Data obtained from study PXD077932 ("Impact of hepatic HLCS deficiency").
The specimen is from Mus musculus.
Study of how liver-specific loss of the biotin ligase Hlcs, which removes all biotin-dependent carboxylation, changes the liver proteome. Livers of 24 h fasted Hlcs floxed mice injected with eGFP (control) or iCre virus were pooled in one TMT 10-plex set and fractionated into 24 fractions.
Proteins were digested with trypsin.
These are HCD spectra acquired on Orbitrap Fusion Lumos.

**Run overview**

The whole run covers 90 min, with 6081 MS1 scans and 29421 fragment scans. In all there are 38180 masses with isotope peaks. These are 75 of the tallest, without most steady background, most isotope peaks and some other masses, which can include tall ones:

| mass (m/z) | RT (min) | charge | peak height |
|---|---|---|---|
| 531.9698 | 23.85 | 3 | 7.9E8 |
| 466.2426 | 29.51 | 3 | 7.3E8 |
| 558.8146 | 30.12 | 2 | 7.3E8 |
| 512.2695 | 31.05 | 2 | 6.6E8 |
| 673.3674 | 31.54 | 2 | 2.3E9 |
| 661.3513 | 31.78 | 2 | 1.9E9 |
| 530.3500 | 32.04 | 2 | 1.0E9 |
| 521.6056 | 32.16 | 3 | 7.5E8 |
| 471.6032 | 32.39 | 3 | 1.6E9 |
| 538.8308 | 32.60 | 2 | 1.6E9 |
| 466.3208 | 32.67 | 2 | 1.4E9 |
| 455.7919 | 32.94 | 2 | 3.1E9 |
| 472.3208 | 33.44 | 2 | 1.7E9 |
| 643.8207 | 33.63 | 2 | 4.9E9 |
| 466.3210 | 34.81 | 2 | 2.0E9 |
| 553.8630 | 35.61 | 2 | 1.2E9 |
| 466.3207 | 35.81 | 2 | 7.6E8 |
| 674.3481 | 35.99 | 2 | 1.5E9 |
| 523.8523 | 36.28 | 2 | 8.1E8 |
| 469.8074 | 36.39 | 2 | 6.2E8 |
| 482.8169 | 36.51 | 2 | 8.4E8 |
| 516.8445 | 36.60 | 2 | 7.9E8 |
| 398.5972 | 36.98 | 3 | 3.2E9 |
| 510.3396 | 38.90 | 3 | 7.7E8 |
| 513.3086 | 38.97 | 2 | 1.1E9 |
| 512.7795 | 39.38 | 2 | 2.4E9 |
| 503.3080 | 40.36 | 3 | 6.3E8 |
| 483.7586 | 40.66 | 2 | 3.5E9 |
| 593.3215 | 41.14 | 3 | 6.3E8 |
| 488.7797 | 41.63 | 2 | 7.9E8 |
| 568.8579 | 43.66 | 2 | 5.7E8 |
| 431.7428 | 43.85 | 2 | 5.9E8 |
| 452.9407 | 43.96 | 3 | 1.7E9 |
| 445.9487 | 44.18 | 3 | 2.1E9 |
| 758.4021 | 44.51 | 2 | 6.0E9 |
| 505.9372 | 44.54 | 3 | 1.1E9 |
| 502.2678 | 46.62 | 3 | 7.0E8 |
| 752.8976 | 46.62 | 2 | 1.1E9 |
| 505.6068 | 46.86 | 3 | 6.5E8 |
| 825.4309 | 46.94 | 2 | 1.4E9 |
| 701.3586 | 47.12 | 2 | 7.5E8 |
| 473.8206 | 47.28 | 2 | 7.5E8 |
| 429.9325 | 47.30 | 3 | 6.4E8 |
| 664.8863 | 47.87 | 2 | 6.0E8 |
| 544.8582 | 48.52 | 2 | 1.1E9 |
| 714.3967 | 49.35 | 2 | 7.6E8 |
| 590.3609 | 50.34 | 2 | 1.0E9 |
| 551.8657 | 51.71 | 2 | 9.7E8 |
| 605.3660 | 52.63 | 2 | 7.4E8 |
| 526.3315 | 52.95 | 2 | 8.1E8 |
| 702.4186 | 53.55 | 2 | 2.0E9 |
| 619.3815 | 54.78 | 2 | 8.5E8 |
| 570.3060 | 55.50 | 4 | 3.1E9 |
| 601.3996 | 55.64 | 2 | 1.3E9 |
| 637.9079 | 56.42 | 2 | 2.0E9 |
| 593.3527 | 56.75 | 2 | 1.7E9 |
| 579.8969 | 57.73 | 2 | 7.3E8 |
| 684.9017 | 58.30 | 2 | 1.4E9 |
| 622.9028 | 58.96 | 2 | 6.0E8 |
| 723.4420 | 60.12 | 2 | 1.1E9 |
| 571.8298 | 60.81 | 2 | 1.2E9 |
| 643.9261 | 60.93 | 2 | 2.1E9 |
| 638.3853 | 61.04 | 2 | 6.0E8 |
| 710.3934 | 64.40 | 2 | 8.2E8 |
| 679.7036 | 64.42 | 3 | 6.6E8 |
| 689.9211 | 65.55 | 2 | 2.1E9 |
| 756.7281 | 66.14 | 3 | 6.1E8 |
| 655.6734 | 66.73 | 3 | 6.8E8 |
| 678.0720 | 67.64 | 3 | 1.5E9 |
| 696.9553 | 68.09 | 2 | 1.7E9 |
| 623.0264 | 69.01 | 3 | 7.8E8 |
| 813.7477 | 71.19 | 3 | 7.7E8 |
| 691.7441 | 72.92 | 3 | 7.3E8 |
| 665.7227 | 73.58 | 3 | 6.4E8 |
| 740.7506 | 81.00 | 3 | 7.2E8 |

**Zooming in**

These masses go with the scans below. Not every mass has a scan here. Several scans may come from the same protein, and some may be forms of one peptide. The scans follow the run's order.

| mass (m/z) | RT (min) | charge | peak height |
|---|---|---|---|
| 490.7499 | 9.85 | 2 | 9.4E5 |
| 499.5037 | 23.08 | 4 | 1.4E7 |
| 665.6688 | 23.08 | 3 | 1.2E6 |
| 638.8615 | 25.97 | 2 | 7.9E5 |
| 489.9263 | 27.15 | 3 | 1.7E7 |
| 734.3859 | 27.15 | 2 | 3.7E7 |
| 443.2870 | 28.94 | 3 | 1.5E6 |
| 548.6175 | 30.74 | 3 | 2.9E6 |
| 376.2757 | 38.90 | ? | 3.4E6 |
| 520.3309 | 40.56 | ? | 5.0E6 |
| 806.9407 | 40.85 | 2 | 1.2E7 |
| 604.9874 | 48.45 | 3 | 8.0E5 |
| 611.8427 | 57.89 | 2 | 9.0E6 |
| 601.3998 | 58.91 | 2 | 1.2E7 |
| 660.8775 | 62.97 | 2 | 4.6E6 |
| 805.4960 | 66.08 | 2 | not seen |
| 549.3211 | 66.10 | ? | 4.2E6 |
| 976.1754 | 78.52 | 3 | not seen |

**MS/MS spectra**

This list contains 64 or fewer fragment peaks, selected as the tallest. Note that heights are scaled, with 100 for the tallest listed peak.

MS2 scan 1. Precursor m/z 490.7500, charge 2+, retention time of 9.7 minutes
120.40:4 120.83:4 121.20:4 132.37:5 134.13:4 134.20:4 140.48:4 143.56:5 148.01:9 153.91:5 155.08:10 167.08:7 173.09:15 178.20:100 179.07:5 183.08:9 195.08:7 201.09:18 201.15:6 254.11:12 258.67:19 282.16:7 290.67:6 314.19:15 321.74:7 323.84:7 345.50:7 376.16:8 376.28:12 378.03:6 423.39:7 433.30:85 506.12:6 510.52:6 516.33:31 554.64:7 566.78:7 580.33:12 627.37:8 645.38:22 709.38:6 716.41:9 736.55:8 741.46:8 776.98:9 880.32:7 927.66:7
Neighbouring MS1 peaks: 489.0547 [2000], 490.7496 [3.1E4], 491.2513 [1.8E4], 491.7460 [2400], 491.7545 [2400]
Top hit: none found

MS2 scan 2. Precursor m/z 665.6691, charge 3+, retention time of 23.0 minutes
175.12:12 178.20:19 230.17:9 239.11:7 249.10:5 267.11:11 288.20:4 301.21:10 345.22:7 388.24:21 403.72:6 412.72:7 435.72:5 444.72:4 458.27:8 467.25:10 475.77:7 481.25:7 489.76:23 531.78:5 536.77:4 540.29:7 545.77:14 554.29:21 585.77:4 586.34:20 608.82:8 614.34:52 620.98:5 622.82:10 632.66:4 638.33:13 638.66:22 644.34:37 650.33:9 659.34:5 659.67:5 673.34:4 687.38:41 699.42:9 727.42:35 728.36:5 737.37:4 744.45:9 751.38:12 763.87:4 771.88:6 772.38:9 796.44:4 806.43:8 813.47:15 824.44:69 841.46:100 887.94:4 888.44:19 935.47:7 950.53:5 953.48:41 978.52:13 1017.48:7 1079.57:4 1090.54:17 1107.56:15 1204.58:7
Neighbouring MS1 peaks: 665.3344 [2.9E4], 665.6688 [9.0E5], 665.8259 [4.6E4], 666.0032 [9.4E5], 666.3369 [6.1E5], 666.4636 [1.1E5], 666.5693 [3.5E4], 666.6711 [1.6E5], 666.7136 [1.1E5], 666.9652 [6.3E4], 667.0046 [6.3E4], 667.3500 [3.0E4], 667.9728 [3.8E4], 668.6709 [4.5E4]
Top hit: (tmt)-ASPELNHEHTQSM(ox)LR - 0.99
From: Acetyl-CoA carboxylase 2 (Acacb, E9Q4Z2)
Fragment matches: 841.46 b6, 824.44 b6-NH3, 614.34 b4, 953.48 y8-CH4SO, 687.38 y6-CH4SO, 644.34 p-CH4SO^3, 727.42 b5, 489.76 b7^2, 388.24 b2, 554.29 b8^2, 586.34 y5-CH4SO, 888.44 y7, 1090.54 b8-NH3, 1107.56 b8, 813.47 a6, 545.77 b8-NH3^2, 978.52 b7, 751.38 y6, 175.12 y1, 267.11 internal HE, 622.82 b9^2, 301.21 b1, 699.42 a5, 650.33 y5, 230.17 intact tag, 772.38 b12-H2O^2+i, 458.27 y4-CH4SO, 481.25 b7-NH3^2, 1204.58 y10-CH4SO, 239.11 internal HT, 412.72 y7-CH4SO^2, 1017.48 y8, 771.88 b12-H2O^2, 249.10 internal HE-H2O, 659.67 p-H2O^3, 950.53 a7, 728.36 b11-H2O^2, 435.72 y7-H2O^2, 288.20 y2, 444.72 y7^2, 737.37 b11^2, 673.34 b10^2, 1079.57 a8

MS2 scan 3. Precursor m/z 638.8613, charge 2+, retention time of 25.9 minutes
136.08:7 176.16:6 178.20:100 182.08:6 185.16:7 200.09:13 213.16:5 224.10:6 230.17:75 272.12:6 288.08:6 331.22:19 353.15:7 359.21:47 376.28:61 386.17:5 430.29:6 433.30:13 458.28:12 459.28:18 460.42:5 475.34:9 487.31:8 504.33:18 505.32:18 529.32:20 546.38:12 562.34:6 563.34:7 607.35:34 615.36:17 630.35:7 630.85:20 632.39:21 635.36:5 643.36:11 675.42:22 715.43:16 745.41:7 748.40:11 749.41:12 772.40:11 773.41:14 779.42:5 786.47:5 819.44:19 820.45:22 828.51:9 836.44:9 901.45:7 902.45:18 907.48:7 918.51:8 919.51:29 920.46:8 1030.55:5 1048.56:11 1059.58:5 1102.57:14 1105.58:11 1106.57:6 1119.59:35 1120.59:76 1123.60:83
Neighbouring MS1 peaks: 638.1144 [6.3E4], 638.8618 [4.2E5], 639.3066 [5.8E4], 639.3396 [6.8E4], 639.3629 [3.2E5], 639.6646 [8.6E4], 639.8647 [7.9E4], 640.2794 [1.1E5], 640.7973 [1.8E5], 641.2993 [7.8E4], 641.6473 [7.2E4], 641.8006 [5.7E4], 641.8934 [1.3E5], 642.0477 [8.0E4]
Top hit: (tmt)-EVANEEK(tmt) - 0.99
From: Rho guanine nucleotide exchange factor 18 (Arhgef18, Q6P9R4)
Fragment matches: 230.17 intact tag, 376.28 y1, 359.21 b1, 529.32 b3, 819.44 y5, 331.22 a1, 505.32 y2, 615.36 a4, 458.28 b2, 748.40 y4, 643.36 b4, 772.40 b5, 487.31 y2-H2O, 918.51 y6, 901.45 b6, 430.29 a2

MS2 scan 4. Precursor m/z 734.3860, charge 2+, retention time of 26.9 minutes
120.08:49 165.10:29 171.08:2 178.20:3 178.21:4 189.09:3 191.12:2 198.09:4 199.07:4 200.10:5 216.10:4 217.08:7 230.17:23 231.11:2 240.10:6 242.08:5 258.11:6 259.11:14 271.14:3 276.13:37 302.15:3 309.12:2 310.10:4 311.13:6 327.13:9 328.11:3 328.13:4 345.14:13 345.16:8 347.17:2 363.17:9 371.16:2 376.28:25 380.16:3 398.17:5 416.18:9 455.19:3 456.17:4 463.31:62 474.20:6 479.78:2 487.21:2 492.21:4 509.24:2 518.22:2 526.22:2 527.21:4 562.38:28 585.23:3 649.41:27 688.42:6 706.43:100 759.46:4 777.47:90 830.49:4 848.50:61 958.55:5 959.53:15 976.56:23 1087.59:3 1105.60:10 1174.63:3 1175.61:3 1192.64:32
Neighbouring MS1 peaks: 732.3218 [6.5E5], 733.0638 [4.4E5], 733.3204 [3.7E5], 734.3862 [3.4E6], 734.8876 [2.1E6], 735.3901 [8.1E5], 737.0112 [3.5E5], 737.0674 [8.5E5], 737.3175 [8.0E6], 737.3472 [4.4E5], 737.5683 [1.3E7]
Top hit: FQSEQAAGSVSK(tmt) - 0.99
From: Mitochondrial fission 1 protein (Fis1, Q9CQ92)
Fragment matches: 706.43 y5, 777.47 y6, 463.31 y2, 848.50 y7, 120.08 immonium F, 276.13 b2, 1192.64 y10, 562.38 y3, 649.41 y4, 376.28 y1, 976.56 y8, 230.17 intact tag, 959.53 y8-NH3, 259.11 b2-NH3, 345.14 internal QSE, 1105.60 y9, 363.17 b3, 416.18 internal SEQA, 327.13 internal QSE-H2O, 345.16 b3-H2O, 217.08 internal SE, 688.42 y5-H2O, 258.11 internal EQ, 240.10 internal EQ-H2O, 474.20 b4-H2O, 958.55 y8-H2O, 200.10 internal QA, 216.10 internal QS, 759.46 y6-H2O, 198.09 internal QS-H2O, 830.49 y7-H2O, 492.21 b4, 199.07 internal SE-H2O, 1175.61 y10-NH3, 1087.59 y9-H2O, 189.09 internal SE-CO, 1174.63 y10-H2O, 271.14 internal QAA, 479.78 y8-H2O^2

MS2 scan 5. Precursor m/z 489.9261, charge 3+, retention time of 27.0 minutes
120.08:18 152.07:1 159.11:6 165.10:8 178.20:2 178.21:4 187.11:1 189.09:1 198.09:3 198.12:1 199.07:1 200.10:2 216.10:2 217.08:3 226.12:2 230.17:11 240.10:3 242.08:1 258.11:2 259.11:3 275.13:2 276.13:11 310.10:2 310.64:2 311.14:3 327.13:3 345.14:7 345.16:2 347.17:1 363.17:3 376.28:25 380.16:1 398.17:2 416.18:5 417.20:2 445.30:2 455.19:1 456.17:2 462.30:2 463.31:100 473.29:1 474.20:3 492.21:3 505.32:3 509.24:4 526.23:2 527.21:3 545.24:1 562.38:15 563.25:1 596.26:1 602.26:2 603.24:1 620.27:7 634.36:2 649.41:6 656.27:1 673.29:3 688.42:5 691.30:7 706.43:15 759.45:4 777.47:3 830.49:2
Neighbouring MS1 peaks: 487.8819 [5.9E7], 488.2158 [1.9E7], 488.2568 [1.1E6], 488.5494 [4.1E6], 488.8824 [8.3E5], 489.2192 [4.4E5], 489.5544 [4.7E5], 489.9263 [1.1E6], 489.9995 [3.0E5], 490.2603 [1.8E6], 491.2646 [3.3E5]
Same neutral mass as scan 4, in a different charge state and at about the same time. Shared peaks include that scan's b3, b4, y1, y2, y3, y4, y5 and y6.
Top hit: FQSEQAAGSVSK(tmt) - 0.99
From: Mitochondrial fission 1 protein (Fis1, Q9CQ92)
Fragment matches: 463.31 y2, 376.28 y1, 120.08 immonium F, 706.43 y5, 562.38 y3, 276.13 b2, 230.17 intact tag, 620.27 b5, 691.30 b6, 345.14 internal QSE, 159.11 internal SV-CO, 649.41 y4, 688.42 y5-H2O, 416.18 internal SEQA, 759.45 y6-H2O, 492.21 b4, 198.09 internal QS-H2O, 327.13 internal QSE-H2O, 259.11 b2-NH3, 474.20 b4-H2O, 673.29 b6-H2O, 777.47 y6, 363.17 b3, 217.08 internal SE, 240.10 internal EQ-H2O, 216.10 internal QS, 200.10 internal QA, 445.30 y2-H2O, 258.11 internal EQ, 345.16 b3-H2O, 602.26 b5-H2O, 830.49 y7-H2O, 187.11 internal SV, 199.07 internal SE-H2O, 189.09 internal SE-CO, 603.24 b5-NH3

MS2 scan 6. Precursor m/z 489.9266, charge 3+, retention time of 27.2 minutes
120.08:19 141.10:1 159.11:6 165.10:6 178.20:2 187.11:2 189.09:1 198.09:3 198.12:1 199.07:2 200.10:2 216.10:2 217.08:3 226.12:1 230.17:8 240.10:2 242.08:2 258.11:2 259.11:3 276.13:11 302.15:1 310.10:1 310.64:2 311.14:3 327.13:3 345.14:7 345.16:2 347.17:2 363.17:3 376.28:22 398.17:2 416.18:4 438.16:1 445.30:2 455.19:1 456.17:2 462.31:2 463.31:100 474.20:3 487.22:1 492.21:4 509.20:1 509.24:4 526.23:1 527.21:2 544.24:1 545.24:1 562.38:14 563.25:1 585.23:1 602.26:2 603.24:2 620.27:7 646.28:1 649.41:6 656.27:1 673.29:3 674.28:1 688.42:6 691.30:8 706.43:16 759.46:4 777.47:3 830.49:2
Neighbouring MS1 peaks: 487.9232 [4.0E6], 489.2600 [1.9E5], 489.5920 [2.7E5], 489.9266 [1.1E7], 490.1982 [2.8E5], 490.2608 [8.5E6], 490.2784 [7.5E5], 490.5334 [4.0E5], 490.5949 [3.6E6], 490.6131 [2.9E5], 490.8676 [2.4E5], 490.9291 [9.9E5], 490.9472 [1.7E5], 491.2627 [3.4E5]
The same neutral mass as scan 4, in a different charge state and at about the same time. Recurring here: that scan's b3, b4, y1, y2, y3, y4, y5 and y6.
Top hit: FQSEQAAGSVSK(tmt) - 0.99
From: Mitochondrial fission 1 protein (Fis1, Q9CQ92)
Fragment matches: 463.31 y2, 376.28 y1, 120.08 immonium F, 706.43 y5, 562.38 y3, 276.13 b2, 230.17 intact tag, 691.30 b6, 620.27 b5, 345.14 internal QSE, 688.42 y5-H2O, 159.11 internal SV-CO, 649.41 y4, 416.18 internal SEQA, 759.46 y6-H2O, 492.21 b4, 198.09 internal QS-H2O, 777.47 y6, 259.11 b2-NH3, 474.20 b4-H2O, 673.29 b6-H2O, 363.17 b3, 327.13 internal QSE-H2O, 217.08 internal SE, 240.10 internal EQ-H2O, 830.49 y7-H2O, 216.10 internal QS, 200.10 internal QA, 345.16 b3-H2O, 445.30 y2-H2O, 199.07 internal SE-H2O, 602.26 b5-H2O, 258.11 internal EQ, 603.24 b5-NH3, 187.11 internal SV, 674.28 b6-NH3, 189.09 internal SE-CO

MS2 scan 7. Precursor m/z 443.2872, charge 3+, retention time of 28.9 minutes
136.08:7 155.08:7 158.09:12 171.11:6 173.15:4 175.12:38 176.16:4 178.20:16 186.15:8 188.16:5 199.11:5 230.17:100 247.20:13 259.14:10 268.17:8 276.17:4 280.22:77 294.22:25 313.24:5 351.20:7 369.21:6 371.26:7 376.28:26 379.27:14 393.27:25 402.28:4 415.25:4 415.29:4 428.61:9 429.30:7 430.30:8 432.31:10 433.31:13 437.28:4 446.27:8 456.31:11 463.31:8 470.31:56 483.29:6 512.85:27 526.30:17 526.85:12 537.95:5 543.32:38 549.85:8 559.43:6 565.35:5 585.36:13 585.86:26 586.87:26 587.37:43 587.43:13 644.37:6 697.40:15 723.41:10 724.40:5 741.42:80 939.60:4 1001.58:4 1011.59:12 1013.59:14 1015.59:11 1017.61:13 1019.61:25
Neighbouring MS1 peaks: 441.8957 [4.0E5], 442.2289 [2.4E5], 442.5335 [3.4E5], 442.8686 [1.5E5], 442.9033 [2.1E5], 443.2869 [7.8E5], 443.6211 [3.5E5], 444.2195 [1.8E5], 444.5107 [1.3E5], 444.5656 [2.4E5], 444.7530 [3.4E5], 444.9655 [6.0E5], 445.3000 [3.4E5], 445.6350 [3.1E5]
Top hit: (tmt)-K(tmt)PTPGLTR - 0.99
From: SH3 domain-containing protein 19 (Sh3d19, Q91X43)
Fragment matches: 230.17 intact tag, 741.42 y7, 470.31 b5^2, 543.32 y5, 175.12 y1, 393.27 b3^2, 294.22 b1^2, 526.30 y5-NH3, 587.43 b1, 526.85 b6^2, 158.09 y1-NH3, 259.14 y2-NH3, 723.41 y7-H2O, 446.27 y4, 268.17 internal PGL, 559.43 a1, 644.37 y6, 369.21 internal TPGL, 724.40 y7-NH3, 939.60 b5, 276.17 y2, 437.28 p-H2O^3

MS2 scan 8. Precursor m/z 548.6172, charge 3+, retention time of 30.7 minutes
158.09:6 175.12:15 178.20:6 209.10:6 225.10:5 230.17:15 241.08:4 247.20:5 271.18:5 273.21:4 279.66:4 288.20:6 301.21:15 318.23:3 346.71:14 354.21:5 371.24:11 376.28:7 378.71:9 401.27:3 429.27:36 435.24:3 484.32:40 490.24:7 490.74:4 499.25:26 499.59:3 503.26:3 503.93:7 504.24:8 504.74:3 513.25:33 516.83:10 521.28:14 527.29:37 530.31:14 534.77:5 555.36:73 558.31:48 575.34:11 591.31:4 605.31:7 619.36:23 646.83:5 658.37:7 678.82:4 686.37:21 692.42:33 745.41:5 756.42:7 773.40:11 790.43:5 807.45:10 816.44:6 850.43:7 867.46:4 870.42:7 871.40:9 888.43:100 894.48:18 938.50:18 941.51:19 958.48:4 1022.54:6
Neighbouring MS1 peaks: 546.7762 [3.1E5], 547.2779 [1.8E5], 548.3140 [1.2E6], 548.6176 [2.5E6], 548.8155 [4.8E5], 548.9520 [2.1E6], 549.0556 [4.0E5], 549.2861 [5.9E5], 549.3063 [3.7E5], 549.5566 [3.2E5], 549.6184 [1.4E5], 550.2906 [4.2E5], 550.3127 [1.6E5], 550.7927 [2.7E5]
Top hit: (tmt)-AQEQSDHALM(ox)LR - 0.99
From: GRIP and coiled-coil domain-containing protein 1 (Gcc1, Q9D4H2)
Fragment matches: 888.43 b6, 555.36 y5-CH4SO, 558.31 b3, 484.32 y4-CH4SO, 527.29 p-CH4SO^3, 429.27 b2, 513.25 b7^2, 692.42 y6-CH4SO, 619.36 y5, 686.37 b4, 894.48 y8-CH4SO, 175.12 y1, 230.17 intact tag, 301.21 b1, 346.71 y6-CH4SO^2, 530.31 a3, 371.24 y3-CH4SO, 773.40 b5, 807.45 y7-CH4SO, 871.40 b6-NH3, 378.71 y6^2, 504.24 b7-H2O^2, 870.42 b6-H2O, 756.42 y6, 658.37 a4, 605.31 b9^2, 288.20 y2, 1022.54 y9-CH4SO, 209.10 internal HA, 158.09 y1-NH3, 534.77 y9-H2O^2, 745.41 a5, 271.18 y2-NH3, 678.82 b10^2, 958.48 y8, 273.21 a1, 504.74 b7-NH3^2, 401.27 a2, 435.24 y3

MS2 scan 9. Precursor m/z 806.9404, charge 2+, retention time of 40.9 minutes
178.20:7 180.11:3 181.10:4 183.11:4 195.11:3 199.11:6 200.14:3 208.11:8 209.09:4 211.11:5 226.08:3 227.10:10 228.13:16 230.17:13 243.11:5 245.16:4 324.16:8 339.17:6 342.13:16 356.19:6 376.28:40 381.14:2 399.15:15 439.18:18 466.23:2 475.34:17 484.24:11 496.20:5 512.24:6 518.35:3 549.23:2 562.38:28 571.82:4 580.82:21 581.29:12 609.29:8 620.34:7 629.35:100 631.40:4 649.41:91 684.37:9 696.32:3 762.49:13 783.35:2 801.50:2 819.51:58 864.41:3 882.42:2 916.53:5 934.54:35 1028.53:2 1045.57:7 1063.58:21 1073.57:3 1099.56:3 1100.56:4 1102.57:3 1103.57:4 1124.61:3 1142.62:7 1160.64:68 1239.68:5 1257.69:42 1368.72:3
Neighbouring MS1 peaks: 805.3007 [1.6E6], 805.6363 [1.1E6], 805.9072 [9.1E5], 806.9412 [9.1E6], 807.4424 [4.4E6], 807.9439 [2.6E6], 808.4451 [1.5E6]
Top hit: LNQPPEDGISSVK(tmt) - 0.99
From: Mitotic checkpoint protein BUB3 (Bub3, Q9WVA3)
Fragment matches: 629.35 y10^2, 649.41 y4, 1160.64 y9, 819.51 y6, 1257.69 y10, 376.28 y1, 934.54 y7, 562.38 y3, 1063.58 y8, 580.82 y9^2, 439.18 internal PPED, 475.34 y2, 342.13 internal PED, 228.13 b2, 399.15 internal PEDG, 762.49 y5, 230.17 intact tag, 227.10 internal PE, 684.37 y11-H2O^2, 324.16 internal PPE, 609.29 internal PPEDGI, 1142.62 y9-H2O, 620.34 y10-H2O^2, 1045.57 y8-H2O, 199.11 internal PE-CO, 356.19 b3, 339.17 b3-NH3, 512.24 internal PEDGI, 496.20 internal PPEDG, 243.11 internal NQ, 211.11 b2-NH3, 1239.68 y10-H2O, 916.53 y7-H2O, 631.40 y4-H2O, 209.09 internal PE-H2O, 571.82 y9-H2O^2, 195.11 internal PP, 200.14 a2, 1368.72 y11-NH3, 801.50 y6-H2O

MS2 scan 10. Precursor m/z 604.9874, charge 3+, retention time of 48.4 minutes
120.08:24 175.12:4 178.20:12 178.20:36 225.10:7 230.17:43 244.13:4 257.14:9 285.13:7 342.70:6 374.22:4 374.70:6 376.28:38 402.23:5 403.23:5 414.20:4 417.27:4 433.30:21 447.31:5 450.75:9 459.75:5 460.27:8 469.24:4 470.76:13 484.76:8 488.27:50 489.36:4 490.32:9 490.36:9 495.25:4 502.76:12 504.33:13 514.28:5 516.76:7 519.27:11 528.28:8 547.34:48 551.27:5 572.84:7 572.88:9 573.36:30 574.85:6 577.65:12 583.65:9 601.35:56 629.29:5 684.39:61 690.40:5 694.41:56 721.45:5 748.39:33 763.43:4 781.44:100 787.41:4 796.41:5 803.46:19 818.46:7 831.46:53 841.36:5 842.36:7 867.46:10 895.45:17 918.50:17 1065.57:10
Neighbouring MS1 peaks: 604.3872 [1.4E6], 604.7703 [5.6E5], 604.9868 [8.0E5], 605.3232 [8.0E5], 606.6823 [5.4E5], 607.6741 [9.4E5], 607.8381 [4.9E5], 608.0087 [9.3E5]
Top hit: (tmt)-SGNIM(ox)FHSFGNK(tmt) - 0.99
From: Acetyl-CoA carboxylase 2 (Acacb, E9Q4Z2)
Fragment matches: 781.44 y5, 684.39 b5-CH4SO, 694.41 y4, 601.35 b4, 831.46 b6-CH4SO, 488.27 b3, 547.34 y3, 230.17 intact tag, 376.28 y1, 748.39 b5, 573.36 a4, 120.08 immonium F, 918.50 y6, 895.45 b6, 1065.57 y7, 867.46 a6, 450.75 y6-H2O^2, 490.32 y2, 583.65 p-CH4SO^3, 257.14 internal FH-CO, 460.27 a3, 225.10 internal HS, 285.13 internal FH, 516.76 b7^2, 551.27 b8-H2O^2, 459.75 y6^2, 374.22 b2, 763.43 y5-H2O

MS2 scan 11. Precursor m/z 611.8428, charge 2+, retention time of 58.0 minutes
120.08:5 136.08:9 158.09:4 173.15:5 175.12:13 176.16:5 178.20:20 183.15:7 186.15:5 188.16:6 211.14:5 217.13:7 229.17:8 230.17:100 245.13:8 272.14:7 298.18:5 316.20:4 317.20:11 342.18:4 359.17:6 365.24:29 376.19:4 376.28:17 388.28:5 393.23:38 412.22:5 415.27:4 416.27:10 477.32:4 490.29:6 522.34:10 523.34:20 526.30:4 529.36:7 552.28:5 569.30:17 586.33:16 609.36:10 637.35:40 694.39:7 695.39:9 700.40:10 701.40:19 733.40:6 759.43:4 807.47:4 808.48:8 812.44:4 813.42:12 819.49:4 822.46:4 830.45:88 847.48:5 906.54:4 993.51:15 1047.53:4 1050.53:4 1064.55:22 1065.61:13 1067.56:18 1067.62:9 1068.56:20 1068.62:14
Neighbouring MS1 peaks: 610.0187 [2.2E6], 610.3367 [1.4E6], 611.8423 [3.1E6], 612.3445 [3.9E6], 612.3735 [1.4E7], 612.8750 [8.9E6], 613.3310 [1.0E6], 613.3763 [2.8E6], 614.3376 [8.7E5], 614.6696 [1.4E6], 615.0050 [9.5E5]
Top hit: (tmt)-YPFPLSNR - 0.99
From: Phosphatidylcholine transfer protein (Pctp, Q5SV41)
Fragment matches: 230.17 intact tag, 830.45 y7, 637.35 b3, 393.23 b1, 365.24 a1, 569.30 y5-NH3, 586.33 y5, 175.12 y1, 813.42 y7-NH3, 609.36 a3, 136.08 immonium Y, 272.14 y2-NH3, 490.29 b2, 733.40 y6, 359.17 y3-NH3, 298.18 internal PLS, 412.22 internal PLSN, 120.08 immonium F, 376.19 y3, 158.09 y1-NH3, 812.44 y7-H2O, 342.18 internal PFP

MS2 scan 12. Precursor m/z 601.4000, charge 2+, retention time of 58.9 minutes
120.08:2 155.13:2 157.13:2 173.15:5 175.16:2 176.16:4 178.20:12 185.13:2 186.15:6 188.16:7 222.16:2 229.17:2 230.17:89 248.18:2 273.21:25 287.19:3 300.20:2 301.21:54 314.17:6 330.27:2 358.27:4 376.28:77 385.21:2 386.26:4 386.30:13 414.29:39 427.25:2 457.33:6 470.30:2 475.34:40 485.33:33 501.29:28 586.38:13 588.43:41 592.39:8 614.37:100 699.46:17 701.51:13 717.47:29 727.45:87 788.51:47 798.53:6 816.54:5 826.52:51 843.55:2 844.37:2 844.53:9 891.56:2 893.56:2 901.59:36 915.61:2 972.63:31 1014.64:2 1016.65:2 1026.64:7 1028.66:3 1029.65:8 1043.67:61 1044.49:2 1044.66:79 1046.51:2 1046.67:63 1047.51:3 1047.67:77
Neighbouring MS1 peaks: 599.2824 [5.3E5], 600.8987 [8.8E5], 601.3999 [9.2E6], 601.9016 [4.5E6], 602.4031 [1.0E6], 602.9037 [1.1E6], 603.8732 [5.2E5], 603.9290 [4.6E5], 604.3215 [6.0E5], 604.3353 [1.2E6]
Top hit: (tmt)-GVDLLVK(tmt) - 0.99
From: Inhibitor of Bruton tyrosine kinase (Ibtk, Q6ZPR6)
Fragment matches: 614.37 b4, 230.17 intact tag, 727.45 b5, 376.28 y1, 826.52 b6, 588.43 y3, 475.34 y2, 501.29 b3, 699.46 a5, 586.38 a4, 701.51 y4, 592.39 p-H2O^2, 798.53 y5-H2O, 457.33 y2-H2O, 816.54 y5, 358.27 a2, 386.26 b2, 287.19 b1, 915.61 y6

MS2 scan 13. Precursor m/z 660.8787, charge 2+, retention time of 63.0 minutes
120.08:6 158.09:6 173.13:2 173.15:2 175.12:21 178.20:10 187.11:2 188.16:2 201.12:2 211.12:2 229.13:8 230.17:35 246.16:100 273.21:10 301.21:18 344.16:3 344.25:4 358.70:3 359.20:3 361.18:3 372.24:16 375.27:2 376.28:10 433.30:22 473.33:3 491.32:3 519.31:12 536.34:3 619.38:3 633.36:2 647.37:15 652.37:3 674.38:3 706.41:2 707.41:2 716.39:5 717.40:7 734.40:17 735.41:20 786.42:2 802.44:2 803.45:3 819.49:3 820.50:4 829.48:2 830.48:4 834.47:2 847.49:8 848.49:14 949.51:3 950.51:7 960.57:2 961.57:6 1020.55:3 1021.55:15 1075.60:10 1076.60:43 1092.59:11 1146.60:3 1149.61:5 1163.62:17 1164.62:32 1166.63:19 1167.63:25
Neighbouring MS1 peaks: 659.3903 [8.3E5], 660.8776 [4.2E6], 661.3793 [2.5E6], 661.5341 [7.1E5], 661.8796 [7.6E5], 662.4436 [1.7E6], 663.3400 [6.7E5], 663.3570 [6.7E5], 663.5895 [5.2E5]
Top hit: (tmt)-AAFQSLLDAR - 0.99
From: COMM domain-containing protein 3 (Commd3, Q63829)
Fragment matches: 246.16 y2, 230.17 intact tag, 175.12 y1, 301.21 b1, 734.40 b5, 372.24 b2, 647.37 b4, 519.31 b3, 273.21 a1, 1075.60 b8, 847.49 b6, 229.13 y2-NH3, 120.08 immonium F, 158.09 y1-NH3, 716.39 b5-H2O, 344.25 a2, 491.32 a3, 949.51 y8, 674.38 y6, 1020.55 y9, 619.38 a4, 344.16 y3-NH3, 361.18 y3, 819.49 a6, 960.57 b7, 706.41 a5, 829.48 b6-H2O, 201.12 internal SL, 802.44 y7, 173.13 internal SL-CO

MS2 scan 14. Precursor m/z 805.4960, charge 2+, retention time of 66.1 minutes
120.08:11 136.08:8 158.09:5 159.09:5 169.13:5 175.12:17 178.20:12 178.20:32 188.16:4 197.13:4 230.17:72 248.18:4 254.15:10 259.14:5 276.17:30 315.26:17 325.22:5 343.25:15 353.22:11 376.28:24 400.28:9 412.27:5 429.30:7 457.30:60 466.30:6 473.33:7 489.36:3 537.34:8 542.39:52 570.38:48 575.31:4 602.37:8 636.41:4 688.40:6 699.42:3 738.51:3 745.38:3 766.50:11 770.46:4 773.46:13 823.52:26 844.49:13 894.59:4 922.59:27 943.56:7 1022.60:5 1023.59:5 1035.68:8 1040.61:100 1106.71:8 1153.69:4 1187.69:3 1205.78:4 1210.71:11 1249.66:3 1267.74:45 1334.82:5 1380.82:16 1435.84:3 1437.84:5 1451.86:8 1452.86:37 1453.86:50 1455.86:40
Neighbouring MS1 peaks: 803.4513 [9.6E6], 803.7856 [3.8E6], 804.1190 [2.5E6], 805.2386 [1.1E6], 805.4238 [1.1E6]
Top hit: (tmt)-LGGIPVGVIAVETR - 0.99
From: Acetyl-CoA carboxylase 2 (Acacb, E9Q4Z2)
Fragment matches: 1040.61 y10, 230.17 intact tag, 457.30 b3, 542.39 a4, 570.38 b4, 1267.74 y13, 276.17 y2, 922.59 b8, 823.52 b7, 315.26 a1, 175.12 y1, 343.25 b1, 844.49 y8, 1210.71 y12, 353.22 internal PVGV, 766.50 b6, 254.15 internal PVG, 400.28 b2, 537.34 internal PVGVIA, 1106.71 b10, 1035.68 b9, 429.30 a3, 943.56 y9, 688.40 y6, 466.30 internal PVGVI, 1023.59 y10-NH3, 1334.82 b12, 1022.60 y10-H2O, 259.14 y2-NH3, 169.13 internal PV-CO, 158.09 y1-NH3, 894.59 a8, 575.31 y5, 197.13 internal PV, 1153.69 y11, 1205.78 b11, 738.51 a6

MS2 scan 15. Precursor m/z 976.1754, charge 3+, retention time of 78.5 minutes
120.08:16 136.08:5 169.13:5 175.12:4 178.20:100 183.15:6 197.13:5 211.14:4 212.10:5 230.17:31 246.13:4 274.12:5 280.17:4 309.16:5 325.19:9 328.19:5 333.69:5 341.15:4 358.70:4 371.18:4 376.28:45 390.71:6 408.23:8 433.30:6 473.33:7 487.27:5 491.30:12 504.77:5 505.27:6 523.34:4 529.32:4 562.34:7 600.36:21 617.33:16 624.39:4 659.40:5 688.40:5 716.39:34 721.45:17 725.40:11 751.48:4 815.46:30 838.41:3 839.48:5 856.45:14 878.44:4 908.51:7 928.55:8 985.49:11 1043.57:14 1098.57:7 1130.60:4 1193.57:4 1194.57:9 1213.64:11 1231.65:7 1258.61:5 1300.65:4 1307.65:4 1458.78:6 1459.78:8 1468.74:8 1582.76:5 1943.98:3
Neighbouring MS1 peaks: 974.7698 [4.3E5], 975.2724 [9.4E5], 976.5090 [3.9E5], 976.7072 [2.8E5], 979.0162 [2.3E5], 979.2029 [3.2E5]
Top hit: (tmt)-GGSWVVLDSTINPLC(cam)IEMYADK(tmt) - 0.99
From: Acetyl-CoA carboxylase 2 (Acacb, E9Q4Z2)
Fragment matches: 376.28 y1, 716.39 b5, 230.17 intact tag, 815.46 b6, 617.33 b4, 856.45 y5, 1043.57 b8, 491.30 y2, 725.40 y4, 985.49 y6, 1213.64 b10-H2O, 325.19 internal INP, 928.55 b7, 1459.78 b12+i, 1468.74 y10, 1098.57 y7, 562.34 y3, 1231.65 b10, 183.15 internal PL-CO, 1458.78 b12, 688.40 a5, 136.08 immonium Y, 212.10 internal NP, 1258.61 y8, 328.19 internal VLD, 274.12 internal LC(cam), 211.14 internal PL, 246.13 internal LC(cam)-CO, 1130.60 b9, 371.18 internal PLC(cam)

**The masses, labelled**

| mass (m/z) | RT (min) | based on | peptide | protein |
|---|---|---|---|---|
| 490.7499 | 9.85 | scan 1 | not assigned | - |
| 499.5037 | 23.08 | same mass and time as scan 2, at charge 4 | (tmt)-ASPELNHEHTQSM(ox)LR | Acacb |
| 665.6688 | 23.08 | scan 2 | (tmt)-ASPELNHEHTQSM(ox)LR | Acacb |
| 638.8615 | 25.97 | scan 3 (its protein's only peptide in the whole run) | (tmt)-EVANEEK(tmt) | Arhgef18 (rests on one peptide) |
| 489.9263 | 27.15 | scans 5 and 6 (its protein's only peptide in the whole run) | FQSEQAAGSVSK(tmt) | Fis1 (rests on one peptide) |
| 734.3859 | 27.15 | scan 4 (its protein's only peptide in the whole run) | FQSEQAAGSVSK(tmt) | Fis1 (rests on one peptide) |
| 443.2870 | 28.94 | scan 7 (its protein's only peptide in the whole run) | (tmt)-K(tmt)PTPGLTR | Sh3d19 (rests on one peptide) |
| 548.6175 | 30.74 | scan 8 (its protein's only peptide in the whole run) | (tmt)-AQEQSDHALM(ox)LR | Gcc1 (rests on one peptide) |
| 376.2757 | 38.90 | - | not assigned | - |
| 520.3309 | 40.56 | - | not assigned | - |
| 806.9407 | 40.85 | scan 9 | LNQPPEDGISSVK(tmt) | Bub3 |
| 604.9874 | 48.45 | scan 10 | (tmt)-SGNIM(ox)FHSFGNK(tmt) | Acacb |
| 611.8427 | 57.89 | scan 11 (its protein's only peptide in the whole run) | (tmt)-YPFPLSNR | Pctp (rests on one peptide) |
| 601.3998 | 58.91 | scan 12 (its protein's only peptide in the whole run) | (tmt)-GVDLLVK(tmt) | Ibtk (rests on one peptide) |
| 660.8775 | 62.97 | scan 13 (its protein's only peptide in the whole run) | (tmt)-AAFQSLLDAR | Commd3 (rests on one peptide) |
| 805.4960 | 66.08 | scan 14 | (tmt)-LGGIPVGVIAVETR | Acacb |
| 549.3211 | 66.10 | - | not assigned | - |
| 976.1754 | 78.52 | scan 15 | (tmt)-GGSWVVLDSTINPLC(cam)IEMYADK(tmt) | Acacb |

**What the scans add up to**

- Scans 2, 10, 14 and 15: 4 peptides of Acetyl-CoA carboxylase 2 (Acacb, E9Q4Z2). These scans cover residues 1662-1673, 2079-2092, 2191-2212 and 2336-2350 of its 2448 residues.